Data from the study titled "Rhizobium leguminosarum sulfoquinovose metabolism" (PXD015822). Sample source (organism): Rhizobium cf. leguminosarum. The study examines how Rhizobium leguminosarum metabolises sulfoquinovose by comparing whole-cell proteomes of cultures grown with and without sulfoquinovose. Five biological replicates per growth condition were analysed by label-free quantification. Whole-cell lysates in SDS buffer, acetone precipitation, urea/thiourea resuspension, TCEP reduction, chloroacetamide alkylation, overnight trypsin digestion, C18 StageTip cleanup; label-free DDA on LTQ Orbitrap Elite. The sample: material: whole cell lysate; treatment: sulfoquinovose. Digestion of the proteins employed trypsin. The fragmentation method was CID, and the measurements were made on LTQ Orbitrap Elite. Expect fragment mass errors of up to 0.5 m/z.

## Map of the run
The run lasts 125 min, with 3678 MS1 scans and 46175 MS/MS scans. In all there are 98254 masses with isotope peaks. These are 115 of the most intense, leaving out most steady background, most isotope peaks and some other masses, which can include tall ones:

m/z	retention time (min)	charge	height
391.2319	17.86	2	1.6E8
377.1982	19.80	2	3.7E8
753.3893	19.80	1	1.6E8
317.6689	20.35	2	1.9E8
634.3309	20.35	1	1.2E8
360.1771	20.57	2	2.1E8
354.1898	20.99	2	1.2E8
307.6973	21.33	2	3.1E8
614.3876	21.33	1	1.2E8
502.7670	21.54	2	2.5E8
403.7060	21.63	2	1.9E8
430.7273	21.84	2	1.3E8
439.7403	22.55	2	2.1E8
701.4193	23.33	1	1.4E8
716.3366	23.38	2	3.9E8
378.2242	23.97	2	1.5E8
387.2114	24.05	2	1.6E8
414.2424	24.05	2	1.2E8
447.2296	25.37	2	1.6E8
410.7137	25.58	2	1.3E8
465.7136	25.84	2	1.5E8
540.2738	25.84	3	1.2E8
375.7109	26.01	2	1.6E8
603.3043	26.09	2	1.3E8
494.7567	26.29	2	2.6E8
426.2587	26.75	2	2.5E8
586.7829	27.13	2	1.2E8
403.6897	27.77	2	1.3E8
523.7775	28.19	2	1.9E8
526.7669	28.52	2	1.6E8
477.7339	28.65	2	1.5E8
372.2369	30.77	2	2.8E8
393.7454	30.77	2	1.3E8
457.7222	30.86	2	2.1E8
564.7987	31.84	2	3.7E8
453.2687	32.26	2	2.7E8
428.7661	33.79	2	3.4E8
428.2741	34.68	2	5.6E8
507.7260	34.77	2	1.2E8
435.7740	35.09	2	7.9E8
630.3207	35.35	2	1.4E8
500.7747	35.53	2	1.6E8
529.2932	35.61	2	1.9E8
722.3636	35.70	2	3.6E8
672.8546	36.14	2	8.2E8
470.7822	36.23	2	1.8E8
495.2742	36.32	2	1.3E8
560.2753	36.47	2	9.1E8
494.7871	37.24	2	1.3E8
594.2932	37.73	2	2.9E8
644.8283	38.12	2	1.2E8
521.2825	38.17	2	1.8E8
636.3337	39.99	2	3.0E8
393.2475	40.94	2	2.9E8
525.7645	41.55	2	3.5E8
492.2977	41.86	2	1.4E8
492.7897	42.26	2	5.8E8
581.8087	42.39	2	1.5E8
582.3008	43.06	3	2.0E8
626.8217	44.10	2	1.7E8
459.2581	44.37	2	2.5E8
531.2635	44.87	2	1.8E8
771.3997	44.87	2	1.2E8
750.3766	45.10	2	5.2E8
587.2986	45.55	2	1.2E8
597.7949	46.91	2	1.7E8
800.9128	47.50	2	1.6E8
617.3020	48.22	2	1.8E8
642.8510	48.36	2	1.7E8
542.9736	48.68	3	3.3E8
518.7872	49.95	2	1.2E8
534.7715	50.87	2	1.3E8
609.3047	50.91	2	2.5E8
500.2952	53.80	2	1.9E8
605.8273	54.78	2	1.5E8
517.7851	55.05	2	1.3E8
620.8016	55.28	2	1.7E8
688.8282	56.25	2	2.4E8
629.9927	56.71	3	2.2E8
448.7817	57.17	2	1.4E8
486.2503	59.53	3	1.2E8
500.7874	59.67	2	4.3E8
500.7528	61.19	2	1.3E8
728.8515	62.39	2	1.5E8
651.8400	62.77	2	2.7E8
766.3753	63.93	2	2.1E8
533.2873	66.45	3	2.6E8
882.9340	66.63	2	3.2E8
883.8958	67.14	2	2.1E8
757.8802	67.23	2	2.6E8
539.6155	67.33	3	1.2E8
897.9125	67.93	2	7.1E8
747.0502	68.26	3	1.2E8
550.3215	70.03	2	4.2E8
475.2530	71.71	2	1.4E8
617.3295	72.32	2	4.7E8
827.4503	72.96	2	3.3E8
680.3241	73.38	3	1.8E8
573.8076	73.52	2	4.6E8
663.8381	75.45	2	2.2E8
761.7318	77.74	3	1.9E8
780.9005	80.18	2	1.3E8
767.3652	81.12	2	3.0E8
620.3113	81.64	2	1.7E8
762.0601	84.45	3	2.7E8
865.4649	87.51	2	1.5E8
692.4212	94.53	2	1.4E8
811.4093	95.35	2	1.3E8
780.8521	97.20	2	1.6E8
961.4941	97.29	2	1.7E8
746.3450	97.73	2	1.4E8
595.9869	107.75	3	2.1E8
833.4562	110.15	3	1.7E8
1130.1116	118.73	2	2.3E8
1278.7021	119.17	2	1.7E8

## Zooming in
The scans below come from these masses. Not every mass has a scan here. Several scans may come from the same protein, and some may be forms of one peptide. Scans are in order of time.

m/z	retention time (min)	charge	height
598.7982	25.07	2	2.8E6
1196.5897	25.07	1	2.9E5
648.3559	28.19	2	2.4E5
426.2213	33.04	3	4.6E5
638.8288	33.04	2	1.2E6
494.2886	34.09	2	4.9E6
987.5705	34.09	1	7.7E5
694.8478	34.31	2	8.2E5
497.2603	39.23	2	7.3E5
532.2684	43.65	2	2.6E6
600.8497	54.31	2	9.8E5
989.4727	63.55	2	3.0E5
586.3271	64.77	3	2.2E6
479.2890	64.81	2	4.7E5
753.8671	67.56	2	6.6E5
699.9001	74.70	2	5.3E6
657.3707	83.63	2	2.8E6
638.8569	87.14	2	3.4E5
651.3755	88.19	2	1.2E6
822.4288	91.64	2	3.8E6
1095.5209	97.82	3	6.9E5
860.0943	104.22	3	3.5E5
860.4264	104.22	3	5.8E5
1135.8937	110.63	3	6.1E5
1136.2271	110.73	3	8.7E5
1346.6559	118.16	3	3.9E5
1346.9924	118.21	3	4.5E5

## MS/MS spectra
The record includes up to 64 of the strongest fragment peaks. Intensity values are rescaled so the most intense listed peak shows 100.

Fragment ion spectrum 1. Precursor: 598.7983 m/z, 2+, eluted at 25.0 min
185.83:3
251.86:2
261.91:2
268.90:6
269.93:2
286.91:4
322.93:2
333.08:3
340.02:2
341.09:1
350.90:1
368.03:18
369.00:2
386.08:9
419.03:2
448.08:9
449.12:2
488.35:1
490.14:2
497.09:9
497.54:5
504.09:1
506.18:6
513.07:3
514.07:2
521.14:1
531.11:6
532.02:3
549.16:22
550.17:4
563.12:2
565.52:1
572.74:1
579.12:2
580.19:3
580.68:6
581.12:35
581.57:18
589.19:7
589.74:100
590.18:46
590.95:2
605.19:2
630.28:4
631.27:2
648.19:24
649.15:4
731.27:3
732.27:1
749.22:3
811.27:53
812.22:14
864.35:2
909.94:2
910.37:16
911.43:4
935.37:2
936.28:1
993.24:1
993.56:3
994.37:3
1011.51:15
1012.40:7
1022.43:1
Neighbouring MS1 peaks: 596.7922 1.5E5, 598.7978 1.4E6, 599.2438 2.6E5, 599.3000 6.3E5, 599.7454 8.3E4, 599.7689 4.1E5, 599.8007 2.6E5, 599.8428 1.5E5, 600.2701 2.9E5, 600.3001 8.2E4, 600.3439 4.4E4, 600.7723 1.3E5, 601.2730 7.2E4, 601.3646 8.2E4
Match: GQTVYVTDASR
Chance of being right: 0.99
Ion assignments: 589.74: precursor-H2O++ | 811.27: y7+ | 648.19: y6+ or b6+ | 549.16: y5+ or b5+ | 368.03: b4-H2O+ | 910.37: y8+ | 1011.51: y9+ | 812.22: y7+ M+1 | 386.08: b4+ | 448.08: y4+ | 497.09: y9-H2O++ | 1012.40: y9+ M+1 | 268.90: b3-H2O+ | 506.18: y9++ | 286.91: b3+ | 911.43: y8+ M+1 | 749.22: b7+ | 185.83: b2+ | 731.27: b7-H2O+ | 333.08: y3+ | 864.35: b8+ | 935.37: b9+ | 449.12: y4+ M+1

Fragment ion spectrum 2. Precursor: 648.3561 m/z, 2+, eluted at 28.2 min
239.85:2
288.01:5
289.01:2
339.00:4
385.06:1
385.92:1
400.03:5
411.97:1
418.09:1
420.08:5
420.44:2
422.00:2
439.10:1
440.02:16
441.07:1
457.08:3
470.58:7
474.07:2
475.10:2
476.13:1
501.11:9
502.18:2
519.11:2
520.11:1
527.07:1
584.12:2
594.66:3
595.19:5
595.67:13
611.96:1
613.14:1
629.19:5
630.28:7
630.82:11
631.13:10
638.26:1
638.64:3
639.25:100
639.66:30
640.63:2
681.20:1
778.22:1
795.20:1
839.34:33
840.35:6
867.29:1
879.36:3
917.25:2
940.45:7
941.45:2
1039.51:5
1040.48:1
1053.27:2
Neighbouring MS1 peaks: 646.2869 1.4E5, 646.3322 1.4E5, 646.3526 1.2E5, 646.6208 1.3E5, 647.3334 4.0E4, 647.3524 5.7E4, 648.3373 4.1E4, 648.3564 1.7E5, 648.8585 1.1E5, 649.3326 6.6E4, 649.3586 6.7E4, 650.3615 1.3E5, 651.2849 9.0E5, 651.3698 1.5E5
Match: QQVTPLQTPQR
Chance of being right: 0.99
Ion assignments: 639.25: precursor-H2O++ | 839.34: y7+ | 440.02: b4-NH3+ | 501.11: y4+ | 940.45: y8+ | 470.58: y8++ | 840.35: y7+ M+1 | 420.08: y7++ | 1039.51: y9+ | 400.03: y3+ | 629.19: y5+ | 339.00: b3-NH3+ | 879.36: b8-NH3+ | 457.08: b4+ | 941.45: y8+ M+1 | 502.18: y4+ M+1 | 1040.48: y9+ M+1 | 441.07: b4-NH3+ M+1

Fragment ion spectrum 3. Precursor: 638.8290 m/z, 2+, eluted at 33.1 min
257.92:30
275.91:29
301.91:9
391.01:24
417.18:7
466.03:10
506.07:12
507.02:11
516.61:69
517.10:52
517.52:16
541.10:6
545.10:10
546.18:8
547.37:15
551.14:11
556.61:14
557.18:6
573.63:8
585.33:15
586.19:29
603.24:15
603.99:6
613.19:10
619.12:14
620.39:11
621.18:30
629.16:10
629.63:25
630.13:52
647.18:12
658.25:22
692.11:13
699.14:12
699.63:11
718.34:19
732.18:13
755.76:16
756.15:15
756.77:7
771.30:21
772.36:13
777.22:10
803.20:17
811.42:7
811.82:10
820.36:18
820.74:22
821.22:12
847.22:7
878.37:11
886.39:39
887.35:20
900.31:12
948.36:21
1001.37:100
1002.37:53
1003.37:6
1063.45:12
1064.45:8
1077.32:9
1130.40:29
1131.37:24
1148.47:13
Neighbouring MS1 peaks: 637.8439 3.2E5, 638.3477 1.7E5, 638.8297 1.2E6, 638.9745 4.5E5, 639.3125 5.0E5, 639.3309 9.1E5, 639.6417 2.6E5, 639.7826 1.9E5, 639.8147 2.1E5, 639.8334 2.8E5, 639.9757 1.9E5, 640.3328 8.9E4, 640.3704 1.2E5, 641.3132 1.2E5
Match: GRYPAILDDEK
Chance of being right: 0.99
Ion assignments: 1001.37: b9+ | 1002.37: b9+ M+1 | 517.10: a5+ | 630.13: precursor-H2O++ | 886.39: b8+ | 275.91: y2+ | 1130.40: b10+ | 1131.37: b10+ M+1 | 391.01: y3+ | 658.25: b6+ | 771.30: b7+ | 887.35: b8+ M+1 | 803.20: y7+ | 619.12: y5+ | 732.18: y6+ | 772.36: b7+ M+1 | 900.31: y8+ | 506.07: y4+ | 1063.45: y9+ | 545.10: b5+ | 1064.45: y9+ M+1

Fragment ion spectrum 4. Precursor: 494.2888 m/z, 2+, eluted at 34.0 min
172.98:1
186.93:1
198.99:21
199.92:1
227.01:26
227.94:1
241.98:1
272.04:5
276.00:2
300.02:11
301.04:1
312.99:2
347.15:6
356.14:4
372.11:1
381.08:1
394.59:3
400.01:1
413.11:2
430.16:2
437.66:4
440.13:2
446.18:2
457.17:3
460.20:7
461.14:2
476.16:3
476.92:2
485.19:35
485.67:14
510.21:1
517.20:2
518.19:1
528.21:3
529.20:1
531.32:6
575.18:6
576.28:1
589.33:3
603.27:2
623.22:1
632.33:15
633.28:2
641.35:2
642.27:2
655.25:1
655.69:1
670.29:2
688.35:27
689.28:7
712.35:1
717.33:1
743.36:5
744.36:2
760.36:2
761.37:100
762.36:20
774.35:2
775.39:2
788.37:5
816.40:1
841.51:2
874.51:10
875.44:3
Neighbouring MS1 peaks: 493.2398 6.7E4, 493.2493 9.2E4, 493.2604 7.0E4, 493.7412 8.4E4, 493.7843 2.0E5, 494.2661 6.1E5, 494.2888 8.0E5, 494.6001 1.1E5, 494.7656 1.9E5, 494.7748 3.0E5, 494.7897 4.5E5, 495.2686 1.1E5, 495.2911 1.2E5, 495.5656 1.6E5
Match: ILETAIAEK
Chance of being right: 0.99
Ion assignments: 761.37: y7+ | 485.19: precursor-H2O++ | 227.01: b2+ | 198.99: a2+ | 762.36: y7+ M+1 | 632.33: y6+ | 874.51: y8+ | 460.20: y4+ | 347.15: y3+ | 531.32: y5+ | 743.36: y7-H2O+ | 437.66: y8++ | 356.14: b3+ | 528.21: b5+ | 457.17: b4+ | 875.44: y8+ M+1 | 276.00: y2+ | 633.28: y6+ M+1 | 461.14: y4+ M+1 | 529.20: b5+ M+1

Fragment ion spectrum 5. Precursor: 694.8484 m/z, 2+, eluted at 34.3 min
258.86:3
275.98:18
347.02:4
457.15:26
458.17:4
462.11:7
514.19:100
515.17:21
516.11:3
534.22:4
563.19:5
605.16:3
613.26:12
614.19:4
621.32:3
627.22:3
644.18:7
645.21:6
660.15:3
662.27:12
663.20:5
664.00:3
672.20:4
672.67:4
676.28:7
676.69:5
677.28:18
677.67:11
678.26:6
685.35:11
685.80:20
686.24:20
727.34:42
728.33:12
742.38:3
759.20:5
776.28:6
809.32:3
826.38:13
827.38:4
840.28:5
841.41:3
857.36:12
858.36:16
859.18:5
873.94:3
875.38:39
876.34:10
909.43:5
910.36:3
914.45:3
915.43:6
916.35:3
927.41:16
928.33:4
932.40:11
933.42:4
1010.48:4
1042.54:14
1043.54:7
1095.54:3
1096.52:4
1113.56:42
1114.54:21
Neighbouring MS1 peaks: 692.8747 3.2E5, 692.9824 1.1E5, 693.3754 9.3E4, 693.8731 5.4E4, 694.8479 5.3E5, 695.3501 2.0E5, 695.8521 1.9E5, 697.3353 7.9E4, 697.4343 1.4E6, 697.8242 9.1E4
Match: FQADTVNVGPGQR
Chance of being right: 0.99
Ion assignments: 514.19: y5+ | 1113.56: y11+ | 727.34: y7+ | 875.38: b8+ | 457.15: y4+ | 515.17: y5+ M+1 | 1114.54: y11+ M+1 | 685.80: precursor-H2O++ | 275.98: b2+ | 858.36: b8-NH3+ | 927.41: y9+ | 1042.54: y10+ | 826.38: y8+ | 728.33: y7+ M+1 | 613.26: y6+ | 857.36: b8-H2O+ | 662.27: b6+ | 932.40: b9+ | 876.34: b8+ M+1 | 1043.54: y10+ M+1 | 462.11: b4+ | 644.18: b6-H2O+ | 915.43: b9-NH3+ | 776.28: b7+ | 563.19: b5+ | 759.20: b7-NH3+ | 859.18: b8-NH3+ M+1 | 909.43: y9-H2O+ | 663.20: b6+ M+1 | 347.02: b3+ | 1096.52: y11-NH3+ | 827.38: y8+ M+1 | 458.17: y4+ M+1 | 614.19: y6+ M+1 | 928.33: y9+ M+1 | 933.42: b9+ M+1 | 914.45: b9-H2O+ | 809.32: y8-NH3+ | 1095.54: y11-H2O+ | 621.32: y12++ | 916.35: b9-NH3+ M+1

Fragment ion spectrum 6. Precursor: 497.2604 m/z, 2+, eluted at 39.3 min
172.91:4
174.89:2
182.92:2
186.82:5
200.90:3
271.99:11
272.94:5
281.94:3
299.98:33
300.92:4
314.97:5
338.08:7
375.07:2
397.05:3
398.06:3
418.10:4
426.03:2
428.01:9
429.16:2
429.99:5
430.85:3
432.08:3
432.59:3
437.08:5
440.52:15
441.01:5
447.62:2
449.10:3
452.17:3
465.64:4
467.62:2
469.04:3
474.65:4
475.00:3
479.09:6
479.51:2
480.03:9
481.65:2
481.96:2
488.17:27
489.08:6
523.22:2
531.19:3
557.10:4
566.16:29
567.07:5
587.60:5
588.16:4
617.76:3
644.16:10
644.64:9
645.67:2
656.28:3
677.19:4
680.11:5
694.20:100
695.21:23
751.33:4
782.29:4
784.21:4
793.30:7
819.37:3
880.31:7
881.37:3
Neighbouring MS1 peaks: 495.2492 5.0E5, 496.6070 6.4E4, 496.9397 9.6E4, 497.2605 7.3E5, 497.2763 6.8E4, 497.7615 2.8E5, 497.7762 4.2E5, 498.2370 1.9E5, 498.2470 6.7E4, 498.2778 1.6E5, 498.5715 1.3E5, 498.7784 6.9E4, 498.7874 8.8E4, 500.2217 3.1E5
Match: IWQEVYR
Chance of being right: 0.99
Ion assignments: 694.20: y5+ | 299.98: b2+ | 566.16: y4+ | 488.17: precursor-H2O++ | 695.21: y5+ M+1 | 440.52: y6++ | 271.99: a2+ | 428.01: b3+ | 338.08: y2+ | 880.31: y6+ | 567.07: y4+ M+1 | 437.08: y3+ | 557.10: b4+ | 677.19: y5-NH3+ | 819.37: b6+ | 881.37: y6+ M+1 | 281.94: b2-H2O+ | 656.28: b5+ | 429.16: b3+ M+1 | 174.89: y1+

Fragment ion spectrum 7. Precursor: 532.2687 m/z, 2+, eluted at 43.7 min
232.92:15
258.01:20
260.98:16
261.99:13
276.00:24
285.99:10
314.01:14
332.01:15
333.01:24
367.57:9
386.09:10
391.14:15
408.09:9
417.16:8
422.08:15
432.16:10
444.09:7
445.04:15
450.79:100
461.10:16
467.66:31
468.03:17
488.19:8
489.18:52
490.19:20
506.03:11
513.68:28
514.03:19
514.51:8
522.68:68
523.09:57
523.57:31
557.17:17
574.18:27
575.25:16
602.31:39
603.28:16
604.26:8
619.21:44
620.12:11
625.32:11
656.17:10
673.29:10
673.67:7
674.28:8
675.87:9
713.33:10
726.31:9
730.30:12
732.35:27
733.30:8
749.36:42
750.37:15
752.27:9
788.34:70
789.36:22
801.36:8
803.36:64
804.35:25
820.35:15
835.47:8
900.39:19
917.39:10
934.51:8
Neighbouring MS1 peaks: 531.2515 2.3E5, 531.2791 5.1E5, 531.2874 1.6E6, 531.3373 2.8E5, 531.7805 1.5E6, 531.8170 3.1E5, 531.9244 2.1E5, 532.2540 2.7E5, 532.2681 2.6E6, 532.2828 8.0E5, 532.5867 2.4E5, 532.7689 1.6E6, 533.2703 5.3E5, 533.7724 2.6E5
Relative to scan 3, the neutral mass is about 213.12 Da lighter. Recurring here: that scan's y2+, y3+, y4+, y5+, y6+, y7+ and y8+. Moved by the same mass: that scan's b5+ to 332.01 (b3+ here), b8+ to 673.29 (b6+ here), b9+ to 788.34 (b7+ here), b10+ to 917.39 (b8+ here).
Match: YPAILDDEK
Chance of being right: 0.99
Ion assignments: 450.79: y8++ | 788.34: b7+ | 803.36: y7+ | 523.09: precursor-H2O++ | 489.18: y4-NH3+ | 619.21: y5+ | 732.35: y6+ | 804.35: y7+ M+1 | 276.00: y2+ | 789.36: b7+ M+1 | 490.19: y4-NH3+ M+1 | 900.39: y8+ | 260.98: b2+ | 391.14: y3+ | 332.01: b3+ | 314.01: b3-H2O+ | 506.03: y4+ | 620.12: y5+ M+1 | 917.39: b8+ | 673.29: b6+ | 733.30: y6+ M+1 | 488.19: y4-H2O+

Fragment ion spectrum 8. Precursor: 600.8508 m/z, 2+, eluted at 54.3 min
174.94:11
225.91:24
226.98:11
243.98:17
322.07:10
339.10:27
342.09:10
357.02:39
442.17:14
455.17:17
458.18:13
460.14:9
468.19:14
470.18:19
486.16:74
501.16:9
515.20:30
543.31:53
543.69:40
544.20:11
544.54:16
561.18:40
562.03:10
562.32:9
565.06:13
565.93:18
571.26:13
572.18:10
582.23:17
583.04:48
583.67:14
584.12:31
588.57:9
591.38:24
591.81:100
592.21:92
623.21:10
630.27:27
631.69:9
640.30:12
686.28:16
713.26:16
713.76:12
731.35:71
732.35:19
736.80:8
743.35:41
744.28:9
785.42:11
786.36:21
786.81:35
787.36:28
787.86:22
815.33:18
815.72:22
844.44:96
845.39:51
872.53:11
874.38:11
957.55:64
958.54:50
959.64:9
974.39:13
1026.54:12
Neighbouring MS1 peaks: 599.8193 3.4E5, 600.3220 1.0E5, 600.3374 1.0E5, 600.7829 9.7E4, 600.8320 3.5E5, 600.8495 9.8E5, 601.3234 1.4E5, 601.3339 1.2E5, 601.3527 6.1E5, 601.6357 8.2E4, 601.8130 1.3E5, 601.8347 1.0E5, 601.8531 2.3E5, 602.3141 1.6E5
Match: DKLTLDQLVR
Chance of being right: 0.99
Ion assignments: 591.81: precursor-H2O++ | 844.44: y7+ | 957.55: y8+ | 543.31: y9++ | 845.39: y7+ M+1 | 743.35: y6+ | 357.02: b3+ | 515.20: y4+ | 339.10: b3-H2O+ | 630.27: y5+ | 786.36: a7+ | 243.98: b2+ | 686.28: b6+ | 571.26: b5+ | 458.18: b4+ | 1026.54: b9+ | 174.94: y1+ | 744.28: y6+ M+1

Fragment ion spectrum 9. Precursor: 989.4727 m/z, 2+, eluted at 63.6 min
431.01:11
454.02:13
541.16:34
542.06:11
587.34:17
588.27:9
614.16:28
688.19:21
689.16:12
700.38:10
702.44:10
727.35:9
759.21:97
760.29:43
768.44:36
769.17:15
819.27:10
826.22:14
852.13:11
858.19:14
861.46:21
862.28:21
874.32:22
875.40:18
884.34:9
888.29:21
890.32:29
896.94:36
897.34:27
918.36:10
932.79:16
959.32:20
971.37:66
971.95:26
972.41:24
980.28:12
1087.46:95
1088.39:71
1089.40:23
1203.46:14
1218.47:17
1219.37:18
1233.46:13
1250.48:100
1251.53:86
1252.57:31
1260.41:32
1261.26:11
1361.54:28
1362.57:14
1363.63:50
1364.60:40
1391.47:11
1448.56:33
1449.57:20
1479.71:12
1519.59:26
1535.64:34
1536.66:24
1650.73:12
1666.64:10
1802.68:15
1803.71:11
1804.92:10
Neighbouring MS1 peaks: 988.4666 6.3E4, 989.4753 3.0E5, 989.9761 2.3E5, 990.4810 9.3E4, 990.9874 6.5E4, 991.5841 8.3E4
Match: IPTFASTGDEAEGDVAIER
Chance of being right: 0.99
Ion assignments: 759.21: y7+ | 1088.39: y10+ | 760.29: y7+ M+1 | 1448.56: y14+ | 1260.41: y12+ | 890.32: b9+ | 1361.54: y13+ | 1519.59: y15+ | 1089.40: y10+ M+1 | 888.29: y8+ | 959.32: y9+ | 1449.57: y14+ M+1 | 1219.37: b12+ | 587.34: y5+ | 932.79: y18++ | 1203.46: y11+ | 1362.57: y13+ M+1 | 980.28: precursor-H2O++ | 1261.26: y12+ M+1 | 1391.47: b14+ | 1666.64: y16+ | 700.38: b7-H2O+ | 884.34: y17++

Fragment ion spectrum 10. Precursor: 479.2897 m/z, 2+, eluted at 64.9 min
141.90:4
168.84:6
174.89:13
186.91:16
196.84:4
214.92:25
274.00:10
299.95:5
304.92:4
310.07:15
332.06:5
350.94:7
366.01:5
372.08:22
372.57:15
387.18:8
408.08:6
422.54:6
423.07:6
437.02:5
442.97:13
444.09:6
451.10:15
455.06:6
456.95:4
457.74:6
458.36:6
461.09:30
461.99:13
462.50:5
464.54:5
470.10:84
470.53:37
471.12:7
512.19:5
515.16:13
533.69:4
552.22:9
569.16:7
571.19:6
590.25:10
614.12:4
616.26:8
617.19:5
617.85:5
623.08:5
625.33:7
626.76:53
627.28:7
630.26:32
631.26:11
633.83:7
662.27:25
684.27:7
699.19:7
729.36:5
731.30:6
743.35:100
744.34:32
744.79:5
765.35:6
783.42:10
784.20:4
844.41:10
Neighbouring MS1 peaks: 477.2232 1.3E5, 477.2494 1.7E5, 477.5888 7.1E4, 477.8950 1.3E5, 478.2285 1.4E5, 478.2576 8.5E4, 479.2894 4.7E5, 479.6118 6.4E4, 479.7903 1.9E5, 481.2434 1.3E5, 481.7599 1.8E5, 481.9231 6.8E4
Against scan 8, the neutral mass is about 243.12 Da lighter. Recurring here: that scan's y1+, y4+, y5+, y6+ and y7+. Moved by the same mass: that scan's b4+ to 214.92 (b2+ here), b6+ to 442.97 (b4+ here), b9+ to 783.42 (b7+ here).
Match: LTLDQLVR
Chance of being right: 0.99
Ion assignments: 743.35: y6+ | 470.10: precursor-H2O++ | 630.26: y5+ | 744.34: y6+ M+1 | 214.92: b2+ | 372.08: y6++ | 186.91: a2+ | 310.07: b3-H2O+ | 515.16: y4+ | 174.89: y1+ | 442.97: b4+ | 631.26: y5+ M+1 | 844.41: y7+ | 274.00: y2+ | 783.42: b7+ | 387.18: y3+ | 684.27: b6+ | 571.19: b5+ | 765.35: b7-H2O+

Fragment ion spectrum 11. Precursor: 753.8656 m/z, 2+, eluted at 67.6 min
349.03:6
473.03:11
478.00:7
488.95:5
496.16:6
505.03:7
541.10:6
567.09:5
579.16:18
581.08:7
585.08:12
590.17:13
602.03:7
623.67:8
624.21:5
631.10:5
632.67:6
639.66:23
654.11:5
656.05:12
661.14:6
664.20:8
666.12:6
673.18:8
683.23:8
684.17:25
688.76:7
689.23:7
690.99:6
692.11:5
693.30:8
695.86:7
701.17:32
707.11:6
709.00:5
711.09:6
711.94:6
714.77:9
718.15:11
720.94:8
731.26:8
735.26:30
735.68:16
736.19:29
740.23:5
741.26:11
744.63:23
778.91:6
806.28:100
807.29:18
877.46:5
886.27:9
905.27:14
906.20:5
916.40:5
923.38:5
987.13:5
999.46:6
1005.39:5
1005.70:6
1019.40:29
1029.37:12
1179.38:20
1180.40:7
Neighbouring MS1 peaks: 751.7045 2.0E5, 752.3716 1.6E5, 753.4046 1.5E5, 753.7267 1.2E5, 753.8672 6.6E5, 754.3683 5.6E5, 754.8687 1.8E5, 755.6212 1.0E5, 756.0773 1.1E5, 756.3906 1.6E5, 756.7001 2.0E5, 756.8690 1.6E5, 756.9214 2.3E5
Match: LDVC[+57.0215]NVGGLTEAMK
Chance of being right: 0.99
Ion assignments: 806.28: y8+ | 701.17: b6+ | 1019.40: y10+ | 684.17: b6-NH3+ | 639.66: y12++ | 744.63: precursor-H2O++ | 1179.38: y11+ | 807.29: y8+ M+1 | 579.16: y5+ | 905.27: y9+ | 590.17: y11++ | 585.08: b5-NH3+ | 1029.37: b10+ | 741.26: b7-NH3+ | 673.18: a6+ | 731.26: y7-H2O+ | 683.23: b6-H2O+ | 602.03: b5+ | 478.00: y4+ | 1180.40: y11+ M+1 | 349.03: y3+ | 740.23: b7-H2O+ | 906.20: y9+ M+1

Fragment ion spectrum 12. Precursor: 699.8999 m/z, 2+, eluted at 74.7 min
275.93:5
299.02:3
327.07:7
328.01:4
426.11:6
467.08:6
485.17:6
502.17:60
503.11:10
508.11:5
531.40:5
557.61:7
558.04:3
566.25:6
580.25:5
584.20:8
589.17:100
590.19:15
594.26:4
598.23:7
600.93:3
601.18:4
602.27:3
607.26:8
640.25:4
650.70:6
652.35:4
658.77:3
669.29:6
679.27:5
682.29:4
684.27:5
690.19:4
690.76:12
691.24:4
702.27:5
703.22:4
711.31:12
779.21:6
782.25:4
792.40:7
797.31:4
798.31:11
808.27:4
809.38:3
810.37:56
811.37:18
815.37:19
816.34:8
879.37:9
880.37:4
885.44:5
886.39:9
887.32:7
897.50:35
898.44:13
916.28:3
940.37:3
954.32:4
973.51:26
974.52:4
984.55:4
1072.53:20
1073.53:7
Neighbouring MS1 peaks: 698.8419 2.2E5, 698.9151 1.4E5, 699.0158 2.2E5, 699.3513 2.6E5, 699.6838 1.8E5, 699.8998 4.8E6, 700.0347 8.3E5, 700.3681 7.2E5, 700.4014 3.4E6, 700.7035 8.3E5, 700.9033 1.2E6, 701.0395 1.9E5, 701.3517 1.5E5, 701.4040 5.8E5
Match: AVGVVSALLSPETR
Chance of being right: 0.99
Ion assignments: 589.17: y5+ | 502.17: y4+ | 810.37: b9+ | 897.50: b10+ | 973.51: y9+ | 1072.53: y10+ | 815.37: y7+ | 811.37: b9+ M+1 | 590.19: y5+ M+1 | 898.44: b10+ M+1 | 690.76: precursor-H2O++ | 798.31: y7-NH3+ | 503.11: y4+ M+1 | 886.39: y8+ | 879.37: b10-H2O+ | 816.34: y7+ M+1 | 584.20: b7+ | 1073.53: y10+ M+1 | 327.07: b4+ | 792.40: b9-H2O+ | 426.11: b5+ | 566.25: b7-H2O+ | 669.29: a8+ | 684.27: y6-H2O+ | 679.27: b8-H2O+ | 702.27: y6+ | 880.37: b10-H2O+ M+1 | 974.52: y9+ M+1 | 797.31: y7-H2O+

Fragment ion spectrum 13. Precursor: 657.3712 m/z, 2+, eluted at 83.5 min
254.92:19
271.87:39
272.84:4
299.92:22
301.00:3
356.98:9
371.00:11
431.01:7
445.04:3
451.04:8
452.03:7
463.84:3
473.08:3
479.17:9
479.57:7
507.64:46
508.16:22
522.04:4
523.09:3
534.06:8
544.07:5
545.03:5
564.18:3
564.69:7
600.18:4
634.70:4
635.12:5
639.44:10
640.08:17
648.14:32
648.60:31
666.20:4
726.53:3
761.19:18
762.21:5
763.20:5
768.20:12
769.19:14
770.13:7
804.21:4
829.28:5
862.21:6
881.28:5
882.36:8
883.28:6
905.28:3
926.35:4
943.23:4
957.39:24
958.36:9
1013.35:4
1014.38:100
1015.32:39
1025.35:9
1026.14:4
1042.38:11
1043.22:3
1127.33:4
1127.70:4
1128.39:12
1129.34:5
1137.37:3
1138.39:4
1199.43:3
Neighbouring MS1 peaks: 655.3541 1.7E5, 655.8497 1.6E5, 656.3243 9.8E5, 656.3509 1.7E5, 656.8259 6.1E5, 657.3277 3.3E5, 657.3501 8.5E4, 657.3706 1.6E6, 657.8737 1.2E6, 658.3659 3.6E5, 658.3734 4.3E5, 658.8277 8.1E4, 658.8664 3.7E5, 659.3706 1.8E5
Match: WLGPVLNYVPR
Chance of being right: 0.99
Ion assignments: 1014.38: y9+ | 507.64: y9++ | 271.87: y2+ or a2+ | 1015.32: y9+ M+1 | 648.60: precursor-H2O++ | 957.39: y8+ | 299.92: b2+ | 254.92: y2-NH3+ | 761.19: y6+ | 1042.38: b9+ | 371.00: y3+ | 1025.35: b9-NH3+ | 958.36: y8+ M+1 | 479.17: y8++ | 356.98: b3+ | 534.06: y4+ | 666.20: b6+ | 926.35: b8-NH3+ | 943.23: b8+ | 1043.22: b9+ M+1 | 564.18: y10++

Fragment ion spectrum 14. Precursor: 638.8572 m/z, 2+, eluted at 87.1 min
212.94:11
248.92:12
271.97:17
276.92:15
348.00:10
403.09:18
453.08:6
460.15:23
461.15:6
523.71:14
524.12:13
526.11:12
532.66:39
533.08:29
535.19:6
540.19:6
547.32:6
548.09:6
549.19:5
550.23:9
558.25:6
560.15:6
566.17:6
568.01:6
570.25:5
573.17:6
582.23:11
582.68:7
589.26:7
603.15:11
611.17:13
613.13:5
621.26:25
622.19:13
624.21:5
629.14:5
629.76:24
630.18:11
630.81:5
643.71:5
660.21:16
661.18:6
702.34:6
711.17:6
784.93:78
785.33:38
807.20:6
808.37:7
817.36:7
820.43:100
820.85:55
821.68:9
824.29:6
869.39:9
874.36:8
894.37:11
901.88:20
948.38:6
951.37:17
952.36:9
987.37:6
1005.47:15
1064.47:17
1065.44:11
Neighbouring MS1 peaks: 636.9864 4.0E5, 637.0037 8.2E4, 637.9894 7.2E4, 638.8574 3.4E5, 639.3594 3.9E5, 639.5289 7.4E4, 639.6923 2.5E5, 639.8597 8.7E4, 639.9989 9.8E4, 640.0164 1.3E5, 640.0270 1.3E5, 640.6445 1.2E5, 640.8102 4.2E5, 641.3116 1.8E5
Match: LVLGSFSIGMPR
Chance of being right: 0.99
Ion assignments: 532.66: y10++ | 629.76: precursor-H2O++ | 460.15: y4+ | 403.09: y3+ | 1064.47: y10+ | 951.37: y9+ | 271.97: y2+ | 660.21: y6+ | 1005.47: b10+ | 523.71: y10-H2O++ | 894.37: y8+ | 1065.44: y10+ M+1 | 582.23: y11++ | 212.94: b2+ | 952.36: y9+ M+1 | 874.36: b9+ | 589.26: a6+ | 817.36: b8+ | 661.18: y6+ M+1 | 573.17: y5+ | 461.15: y4+ M+1 | 987.37: b10-H2O+

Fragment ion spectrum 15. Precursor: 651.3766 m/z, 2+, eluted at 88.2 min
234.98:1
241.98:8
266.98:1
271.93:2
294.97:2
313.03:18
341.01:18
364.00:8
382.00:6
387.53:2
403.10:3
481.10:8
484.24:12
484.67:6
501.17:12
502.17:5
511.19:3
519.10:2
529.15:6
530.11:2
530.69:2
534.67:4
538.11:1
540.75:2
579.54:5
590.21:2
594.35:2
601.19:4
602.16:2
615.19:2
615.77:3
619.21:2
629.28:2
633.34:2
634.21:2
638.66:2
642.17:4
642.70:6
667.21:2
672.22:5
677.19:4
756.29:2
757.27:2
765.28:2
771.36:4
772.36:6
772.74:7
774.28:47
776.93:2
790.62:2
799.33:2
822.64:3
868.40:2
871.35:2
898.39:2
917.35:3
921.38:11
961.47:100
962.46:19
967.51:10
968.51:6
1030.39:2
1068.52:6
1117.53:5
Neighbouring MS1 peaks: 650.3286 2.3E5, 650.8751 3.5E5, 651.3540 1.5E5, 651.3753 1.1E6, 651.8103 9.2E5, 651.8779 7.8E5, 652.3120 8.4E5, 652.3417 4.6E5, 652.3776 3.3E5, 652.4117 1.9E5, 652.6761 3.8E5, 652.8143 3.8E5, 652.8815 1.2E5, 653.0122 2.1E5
Match: ALGVPVYDLLGGK
Chance of being right: 0.35
Other contenders: YGLPVVAVVMPR selected as M+1 - 0.20
Ion assignments (best match): 961.47: y9+ | 962.46: y9+ M+1 | 341.01: b4+ | 313.03: a4+ | 241.98: b3+ | 481.10: y9++ | 1117.53: y11+ | 615.77: y12++ | 530.69: y10++

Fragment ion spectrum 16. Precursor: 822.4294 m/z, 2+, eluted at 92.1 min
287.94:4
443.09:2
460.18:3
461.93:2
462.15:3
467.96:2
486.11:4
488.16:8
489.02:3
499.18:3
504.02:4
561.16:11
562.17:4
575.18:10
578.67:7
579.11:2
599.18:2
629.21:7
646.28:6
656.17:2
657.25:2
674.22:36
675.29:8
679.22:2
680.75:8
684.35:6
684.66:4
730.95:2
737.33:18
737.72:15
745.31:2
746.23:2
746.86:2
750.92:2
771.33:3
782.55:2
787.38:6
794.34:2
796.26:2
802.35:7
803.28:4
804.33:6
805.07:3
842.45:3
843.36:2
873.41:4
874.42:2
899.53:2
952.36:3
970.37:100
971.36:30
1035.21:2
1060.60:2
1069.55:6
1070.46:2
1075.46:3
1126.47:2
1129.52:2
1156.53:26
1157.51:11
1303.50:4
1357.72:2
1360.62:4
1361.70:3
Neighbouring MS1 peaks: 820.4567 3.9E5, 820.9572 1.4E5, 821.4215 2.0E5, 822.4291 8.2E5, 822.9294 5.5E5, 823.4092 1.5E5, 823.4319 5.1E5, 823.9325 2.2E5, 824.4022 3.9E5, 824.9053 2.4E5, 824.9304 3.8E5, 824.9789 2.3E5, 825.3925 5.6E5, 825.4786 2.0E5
Match: AVIGFWPAGAVGDDIR
Chance of being right: 0.99
Ion assignments: 970.37: y10+ | 674.22: y6+ or b6+ | 971.36: y10+ M+1 | 1156.53: y11+ | 737.33: y14++ | 1157.51: y11+ M+1 | 575.18: y5+ | 680.75: y13++ | 488.16: b5+ | 578.67: y11++ | 802.35: y8+ | 1069.55: b11+ | 646.28: a6+ | 803.28: y8+ M+1 | 1360.62: y13+ | 1303.50: y12+ | 287.94: y2+ | 873.41: y9+ | 460.18: a5+ | 842.45: b8+ | 771.33: b7+ | 1361.70: y13+ M+1 | 489.02: b5+ M+1 | 1070.46: b11+ M+1 | 874.42: y9+ M+1 | 745.31: y7+ | 1126.47: b12+

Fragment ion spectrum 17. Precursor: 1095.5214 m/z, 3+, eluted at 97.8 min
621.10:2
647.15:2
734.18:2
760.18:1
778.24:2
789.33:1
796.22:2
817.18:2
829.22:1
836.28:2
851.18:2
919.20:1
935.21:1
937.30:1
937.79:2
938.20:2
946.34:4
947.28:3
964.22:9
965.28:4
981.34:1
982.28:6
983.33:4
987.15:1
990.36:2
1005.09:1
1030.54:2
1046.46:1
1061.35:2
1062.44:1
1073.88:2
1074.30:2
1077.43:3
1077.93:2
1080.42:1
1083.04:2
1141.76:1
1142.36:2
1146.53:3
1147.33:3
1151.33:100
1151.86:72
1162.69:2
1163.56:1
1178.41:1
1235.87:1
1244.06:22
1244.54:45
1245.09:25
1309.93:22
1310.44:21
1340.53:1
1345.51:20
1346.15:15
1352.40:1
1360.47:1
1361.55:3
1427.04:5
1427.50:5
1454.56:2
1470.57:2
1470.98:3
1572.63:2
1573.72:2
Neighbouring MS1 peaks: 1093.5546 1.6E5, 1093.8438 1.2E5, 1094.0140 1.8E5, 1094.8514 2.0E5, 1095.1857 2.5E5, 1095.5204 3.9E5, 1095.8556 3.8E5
Match: LTESYAMWPGSSVSGLYIGHPDSYYFGVAK selected as M+2
Chance of being right: 0.90
Ion assignments: 1151.33: y22++ | 1244.54: y23++ | 1309.93: y24++ | 1310.44: b12+ | 1345.51: y25++ | 964.22: b8-H2O+ | 982.28: b8+ | 1427.04: y26++ | 983.33: b8+ M+1 | 965.28: b8-H2O+ M+1 | 1146.53: y10+ | 1074.30: y20++ | 1470.57: y27++ | 1061.35: b9-H2O+ | 796.22: b7+ | 1062.44: b9-H2O+ M+1

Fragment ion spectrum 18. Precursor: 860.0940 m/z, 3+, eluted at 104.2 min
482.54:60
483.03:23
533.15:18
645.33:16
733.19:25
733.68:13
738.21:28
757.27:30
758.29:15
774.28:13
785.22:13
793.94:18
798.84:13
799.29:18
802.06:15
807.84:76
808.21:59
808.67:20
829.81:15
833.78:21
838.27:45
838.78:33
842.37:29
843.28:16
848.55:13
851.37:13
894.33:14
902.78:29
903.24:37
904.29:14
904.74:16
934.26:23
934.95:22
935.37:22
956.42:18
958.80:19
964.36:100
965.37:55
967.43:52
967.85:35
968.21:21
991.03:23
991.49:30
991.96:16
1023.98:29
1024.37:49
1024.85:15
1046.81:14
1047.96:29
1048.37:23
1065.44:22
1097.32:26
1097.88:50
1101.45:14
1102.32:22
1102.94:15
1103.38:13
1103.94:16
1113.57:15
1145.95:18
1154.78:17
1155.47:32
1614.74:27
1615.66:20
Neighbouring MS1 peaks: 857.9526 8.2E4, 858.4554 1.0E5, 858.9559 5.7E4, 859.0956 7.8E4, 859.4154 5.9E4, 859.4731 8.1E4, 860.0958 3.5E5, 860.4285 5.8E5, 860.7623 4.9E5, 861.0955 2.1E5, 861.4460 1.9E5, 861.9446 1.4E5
Match: GVLDFLEEPIRDETPEAYESLR
Chance of being right: 0.35
Other contenders: GVIDFLEEPIRDETPEAYESLR - 0.30; GVLDFIEEPIRDETPEAYESLR - 0.30
Ion assignments (best match): 964.36: y8+ | 807.84: b14++ | 482.54: y8++ | 965.37: y8+ M+1 | 967.43: y16++ | 1097.88: y18++ | 1024.37: y17++ | 838.27: y14++ | 1155.47: y19++ | 757.27: b13++ | 902.78: y15++ | 738.21: y6+ | 1614.74: b14+ | 733.19: y12++ | 1048.37: y9-NH3+ | 1065.44: y9+ | 1102.32: b19++ | 1615.66: b14+ M+1 | 1145.95: b20++ or y19-H2O++ | 956.42: b17++ | 533.15: y9++ | 645.33: b6+ | 1113.57: b10+ | 774.28: b7+ | 798.84: b14-H2O++

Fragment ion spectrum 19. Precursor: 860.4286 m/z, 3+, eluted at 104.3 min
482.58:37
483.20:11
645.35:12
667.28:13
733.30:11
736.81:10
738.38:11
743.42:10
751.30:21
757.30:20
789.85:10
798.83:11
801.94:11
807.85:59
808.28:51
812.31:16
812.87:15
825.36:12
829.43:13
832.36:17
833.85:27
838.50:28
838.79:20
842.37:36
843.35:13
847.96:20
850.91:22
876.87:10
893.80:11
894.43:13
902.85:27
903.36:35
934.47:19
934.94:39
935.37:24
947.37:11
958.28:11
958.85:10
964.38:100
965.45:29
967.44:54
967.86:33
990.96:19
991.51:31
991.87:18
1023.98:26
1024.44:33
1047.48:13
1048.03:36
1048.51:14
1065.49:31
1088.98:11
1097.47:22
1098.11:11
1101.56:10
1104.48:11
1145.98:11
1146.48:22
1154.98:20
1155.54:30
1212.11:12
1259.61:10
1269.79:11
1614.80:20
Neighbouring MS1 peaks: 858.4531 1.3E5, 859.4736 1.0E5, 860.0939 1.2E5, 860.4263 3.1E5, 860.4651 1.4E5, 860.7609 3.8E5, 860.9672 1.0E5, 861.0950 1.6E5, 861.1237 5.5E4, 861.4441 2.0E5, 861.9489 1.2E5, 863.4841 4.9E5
Match: GVLDFLEEPIRDETPEAYESLR selected as M+1
Chance of being right: 0.35
Other contenders: GVIDFLEEPIRDETPEAYESLR selected as M+1 - 0.30; GVLDFIEEPIRDETPEAYESLR selected as M+1 - 0.30
Ion assignments (best match): 964.38: y8+ | 807.85: b14++ | 967.44: y16++ | 482.58: y8++ | 1024.44: y17++ | 1065.49: y9+ | 1155.54: y19++ | 965.45: y8+ M+1 | 838.50: y14++ | 902.85: y15++ | 1097.47: y18++ | 757.30: b13++ | 1614.80: b14+ | 1048.51: y9-NH3+ | 667.28: y5+ | 1047.48: y9-H2O+ | 645.35: b6+ | 738.38: y6+ | 1145.98: b20++ or y19-H2O++ | 733.30: y12++ | 947.37: y8-NH3+ or b17-H2O++ | 1269.79: b11+ | 798.83: b14-H2O++ | 789.85: y13++

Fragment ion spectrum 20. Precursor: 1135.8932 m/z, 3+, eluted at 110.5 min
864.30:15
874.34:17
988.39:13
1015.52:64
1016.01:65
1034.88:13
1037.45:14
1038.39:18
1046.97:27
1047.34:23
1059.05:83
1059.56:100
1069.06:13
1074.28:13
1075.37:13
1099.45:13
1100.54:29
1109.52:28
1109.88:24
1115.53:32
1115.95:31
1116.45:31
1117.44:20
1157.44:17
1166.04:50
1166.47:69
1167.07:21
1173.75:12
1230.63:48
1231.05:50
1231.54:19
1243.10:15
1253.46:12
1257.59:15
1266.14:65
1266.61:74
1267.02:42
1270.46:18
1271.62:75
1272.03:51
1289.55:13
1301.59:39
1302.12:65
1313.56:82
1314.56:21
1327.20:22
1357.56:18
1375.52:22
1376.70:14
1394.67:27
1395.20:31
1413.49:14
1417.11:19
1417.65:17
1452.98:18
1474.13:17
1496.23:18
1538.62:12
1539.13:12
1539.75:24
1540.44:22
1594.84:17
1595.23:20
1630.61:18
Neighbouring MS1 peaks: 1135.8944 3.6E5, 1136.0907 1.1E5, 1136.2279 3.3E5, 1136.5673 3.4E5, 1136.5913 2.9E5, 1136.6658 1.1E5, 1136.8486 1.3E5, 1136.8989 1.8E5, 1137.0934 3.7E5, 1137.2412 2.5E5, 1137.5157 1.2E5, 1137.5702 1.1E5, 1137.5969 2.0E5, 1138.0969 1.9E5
Match: IDWSAYQPVKPQFFGTQVFEDYDLAELAK
Chance of being right: 0.99
Ion assignments: 1313.56: y11+ | 1271.62: y22++ | 1166.47: y10+ | 1109.52: y19++ | 1394.67: y12-H2O+ | 1046.97: b18++ | 1314.56: y11+ M+1 | 1595.23: b27++ | 1417.11: y24++ | 1630.61: b28++ | 1496.23: y26++ | 1452.98: y25++ | 864.30: b7+ | 1037.45: y9+ | 1173.75: y20++ | 1538.62: b26++

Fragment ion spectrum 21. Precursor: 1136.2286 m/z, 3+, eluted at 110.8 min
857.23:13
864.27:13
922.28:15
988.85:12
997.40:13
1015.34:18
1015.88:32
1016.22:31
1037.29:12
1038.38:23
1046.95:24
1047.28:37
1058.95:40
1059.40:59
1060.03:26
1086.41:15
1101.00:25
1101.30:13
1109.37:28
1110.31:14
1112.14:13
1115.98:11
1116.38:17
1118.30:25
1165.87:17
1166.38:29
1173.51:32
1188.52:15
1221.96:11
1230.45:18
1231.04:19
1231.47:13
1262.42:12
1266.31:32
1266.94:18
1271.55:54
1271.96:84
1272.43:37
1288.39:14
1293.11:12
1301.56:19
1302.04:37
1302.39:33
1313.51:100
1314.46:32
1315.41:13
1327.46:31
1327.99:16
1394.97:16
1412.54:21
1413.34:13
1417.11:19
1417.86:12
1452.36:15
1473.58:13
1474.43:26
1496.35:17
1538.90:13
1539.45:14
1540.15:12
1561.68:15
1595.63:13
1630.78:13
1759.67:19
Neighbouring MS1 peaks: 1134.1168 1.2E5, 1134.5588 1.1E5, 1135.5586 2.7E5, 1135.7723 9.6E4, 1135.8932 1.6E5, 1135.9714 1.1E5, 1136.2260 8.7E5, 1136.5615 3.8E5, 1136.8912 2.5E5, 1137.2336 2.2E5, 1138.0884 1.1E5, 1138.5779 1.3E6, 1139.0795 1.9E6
Match: IDWSAYQPVKPQFFGTQVFEDYDLAELAK selected as M+1
Chance of being right: 0.99
Ion assignments: 1313.51: y11+ | 1271.96: y22++ | 1047.28: b18++ | 1314.46: y11+ M+1 | 1173.51: y20++ | 1166.38: y10+ | 1109.37: y19++ | 1412.54: y12+ | 1417.11: y24++ | 1496.35: y26++ | 922.28: y8+ | 1188.52: b10+ | 997.40: b17++ or y17++ | 1413.34: y12+ M+1 | 1473.58: b25++ | 864.27: b7+ | 1037.29: y9+

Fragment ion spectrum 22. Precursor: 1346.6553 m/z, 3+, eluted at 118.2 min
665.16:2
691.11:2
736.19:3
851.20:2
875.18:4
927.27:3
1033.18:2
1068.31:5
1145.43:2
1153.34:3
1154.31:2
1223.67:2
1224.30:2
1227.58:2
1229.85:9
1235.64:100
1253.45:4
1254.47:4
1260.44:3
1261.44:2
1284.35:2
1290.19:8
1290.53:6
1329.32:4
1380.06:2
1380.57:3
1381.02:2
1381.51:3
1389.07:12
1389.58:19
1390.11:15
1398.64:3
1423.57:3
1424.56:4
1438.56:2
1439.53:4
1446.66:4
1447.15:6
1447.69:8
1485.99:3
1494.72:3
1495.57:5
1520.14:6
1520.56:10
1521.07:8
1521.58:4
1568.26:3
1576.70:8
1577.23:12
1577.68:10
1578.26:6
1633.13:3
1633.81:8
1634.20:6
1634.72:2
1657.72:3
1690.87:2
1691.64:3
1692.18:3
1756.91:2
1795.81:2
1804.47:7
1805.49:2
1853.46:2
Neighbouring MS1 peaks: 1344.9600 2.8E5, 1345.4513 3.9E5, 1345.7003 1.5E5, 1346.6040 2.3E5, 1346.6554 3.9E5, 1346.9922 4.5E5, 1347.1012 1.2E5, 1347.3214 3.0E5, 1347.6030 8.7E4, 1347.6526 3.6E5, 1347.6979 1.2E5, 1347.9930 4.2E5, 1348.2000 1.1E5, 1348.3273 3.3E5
Match: IGYPPEDIIFDPNIFAVATGIEEHNNYGVDFIEATR selected as M+1
Chance of being right: 0.40
Other contenders: IGYPPEDIIFDPN[+0.9840]IFAVATGIEEHNNYGVDFIEATR - 0.40; IGYPPEDIIFDPNIFAVATGIEEHNN[+0.9840]YGVDFIEATR - 0.05
Ion assignments (best match): 1235.64: y33+++ | 1389.58: y25++ | 1577.23: y28++ | 1520.56: y27++ | 1446.66: y26++ | 1398.64: y12+ | 1690.87: y30++

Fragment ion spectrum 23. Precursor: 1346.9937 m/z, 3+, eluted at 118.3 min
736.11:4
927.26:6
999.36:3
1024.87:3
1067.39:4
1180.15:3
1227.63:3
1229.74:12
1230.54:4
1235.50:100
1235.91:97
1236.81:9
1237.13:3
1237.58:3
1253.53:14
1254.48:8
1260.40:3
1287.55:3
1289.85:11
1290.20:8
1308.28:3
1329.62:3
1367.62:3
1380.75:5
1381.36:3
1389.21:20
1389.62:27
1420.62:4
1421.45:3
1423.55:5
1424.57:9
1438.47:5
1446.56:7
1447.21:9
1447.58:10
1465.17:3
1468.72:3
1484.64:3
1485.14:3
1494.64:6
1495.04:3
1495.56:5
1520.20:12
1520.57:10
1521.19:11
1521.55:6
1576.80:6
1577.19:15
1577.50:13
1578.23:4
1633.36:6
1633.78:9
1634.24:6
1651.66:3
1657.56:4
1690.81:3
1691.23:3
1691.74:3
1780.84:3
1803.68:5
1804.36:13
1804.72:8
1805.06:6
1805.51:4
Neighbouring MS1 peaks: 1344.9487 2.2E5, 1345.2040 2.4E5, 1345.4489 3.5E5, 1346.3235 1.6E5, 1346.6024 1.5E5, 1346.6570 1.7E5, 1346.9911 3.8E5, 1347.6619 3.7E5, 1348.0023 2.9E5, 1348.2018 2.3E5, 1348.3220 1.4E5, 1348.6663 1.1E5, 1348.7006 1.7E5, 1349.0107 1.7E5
Match: IGYPPEDIIFDPNIFAVATGIEEHNNYGVDFIEATR selected as M+2
Chance of being right: 0.40
Other contenders: IGYPPEDIIFDPNIFAVATGIEEHNN[+0.9840]YGVDFIEATR selected as M+1 - 0.10; IGYPPEDIIFDPNIFAVATGIEEHN[+0.9840]NYGVDFIEATR selected as M+1 - 0.05
Ion assignments (best match): 1235.50: y33+++ | 1389.62: y25++ | 1577.19: y28++ | 1804.36: y32++ | 1520.20: y27++ | 1289.85: y34+++ | 1633.78: y29++ | 1690.81: y30++

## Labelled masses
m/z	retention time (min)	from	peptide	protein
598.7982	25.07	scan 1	GQTVYVTDASR	metH
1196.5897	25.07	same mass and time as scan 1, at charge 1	GQTVYVTDASR	metH
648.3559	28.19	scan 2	QQVTPLQTPQR	CpaF family protein (A0A7Y2W500)
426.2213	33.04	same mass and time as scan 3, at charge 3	GRYPAILDDEK	metH
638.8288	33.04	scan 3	GRYPAILDDEK	metH
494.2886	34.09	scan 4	ILETAIAEK	metH
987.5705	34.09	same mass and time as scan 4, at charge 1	ILETAIAEK	metH
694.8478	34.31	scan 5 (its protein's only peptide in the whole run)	FQADTVNVGPGQR	Multicopper oxidase domain-containing protein (A0AAJ1A5I6) (rests on one peptide)
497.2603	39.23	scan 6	IWQEVYR	Mandelate racemase/muconate lactonizing enzyme family protein (A0A7Y2W3K6)
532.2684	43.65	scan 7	YPAILDDEK	metH
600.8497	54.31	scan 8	DKLTLDQLVR	CpaF family protein (A0A7Y2W500)
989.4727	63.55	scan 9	IPTFASTGDEAEGDVAIER	Mandelate racemase/muconate lactonizing enzyme family protein (A0A7Y2W3K6)
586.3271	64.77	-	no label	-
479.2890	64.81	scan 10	LTLDQLVR	CpaF family protein (A0A7Y2W500)
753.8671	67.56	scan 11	LDVC[+57.0215]NVGGLTEAMK	Mandelate racemase/muconate lactonizing enzyme family protein (A0A7Y2W3K6)
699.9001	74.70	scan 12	AVGVVSALLSPETR	metH
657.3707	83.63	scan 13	WLGPVLNYVPR	metH
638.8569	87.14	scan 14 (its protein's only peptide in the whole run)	LVLGSFSIGMPR	Transmembrane protein (PGPGW) (A0A154IAA6) (rests on one peptide)
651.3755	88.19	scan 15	ALGVPVYDLLGGK (only a guess)	Mandelate racemase/muconate lactonizing enzyme family protein (A0A7Y2W3K6), if the peptide is right
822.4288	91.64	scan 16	AVIGFWPAGAVGDDIR	metH
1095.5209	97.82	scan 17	LTESYAMWPGSSVSGLYIGHPDSYYFGVAK selected as M+2	metH
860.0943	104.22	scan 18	GVLDFLEEPIRDETPEAYESLR (I or L uncertain)	Mandelate racemase/muconate lactonizing enzyme family protein (A0A7Y2W3K6)
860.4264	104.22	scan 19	GVLDFLEEPIRDETPEAYESLR selected as M+1 (I or L uncertain)	Mandelate racemase/muconate lactonizing enzyme family protein (A0A7Y2W3K6)
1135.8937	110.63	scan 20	IDWSAYQPVKPQFFGTQVFEDYDLAELAK	metH
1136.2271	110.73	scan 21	IDWSAYQPVKPQFFGTQVFEDYDLAELAK selected as M+1	metH
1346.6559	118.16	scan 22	IGYPPEDIIFDPNIFAVATGIEEHNNYGVDFIEATR selected as M+1 (uncertain)	metH
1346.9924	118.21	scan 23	IGYPPEDIIFDPNIFAVATGIEEHNNYGVDFIEATR selected as M+2 (only a guess)	metH, if the peptide is right

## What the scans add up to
- Scans 1, 3, 4, 7, 12, 13, 16, 17, 20, 21 and 22: 10 peptides of Methionine synthase (metH, A0A7Y2R5W2, Rhizobium laguerreae). These scans cover residues 525-560, 806-814, 870-894, 934-962, 977-987, 1016-1031, 1185-1214 and 1237-1247 of its 1257 residues. Scan 23 may belong here too.
- Scans 2, 8 and 10: 3 peptides of CpaF family protein (HLI17_07705, A0A7Y2W500, Rhizobium laguerreae). These scans cover residues 46-56 and 229-238 of its 489 residues.
- Scans 6, 9, 11, 18 and 19: 4 peptides of Mandelate racemase/muconate lactonizing enzyme family protein (HLI17_02240, A0A7Y2W3K6, Rhizobium laguerreae). These scans cover residues 70-76, 121-139, 213-234 and 267-280 of its 387 residues. Scan 15 may belong here too.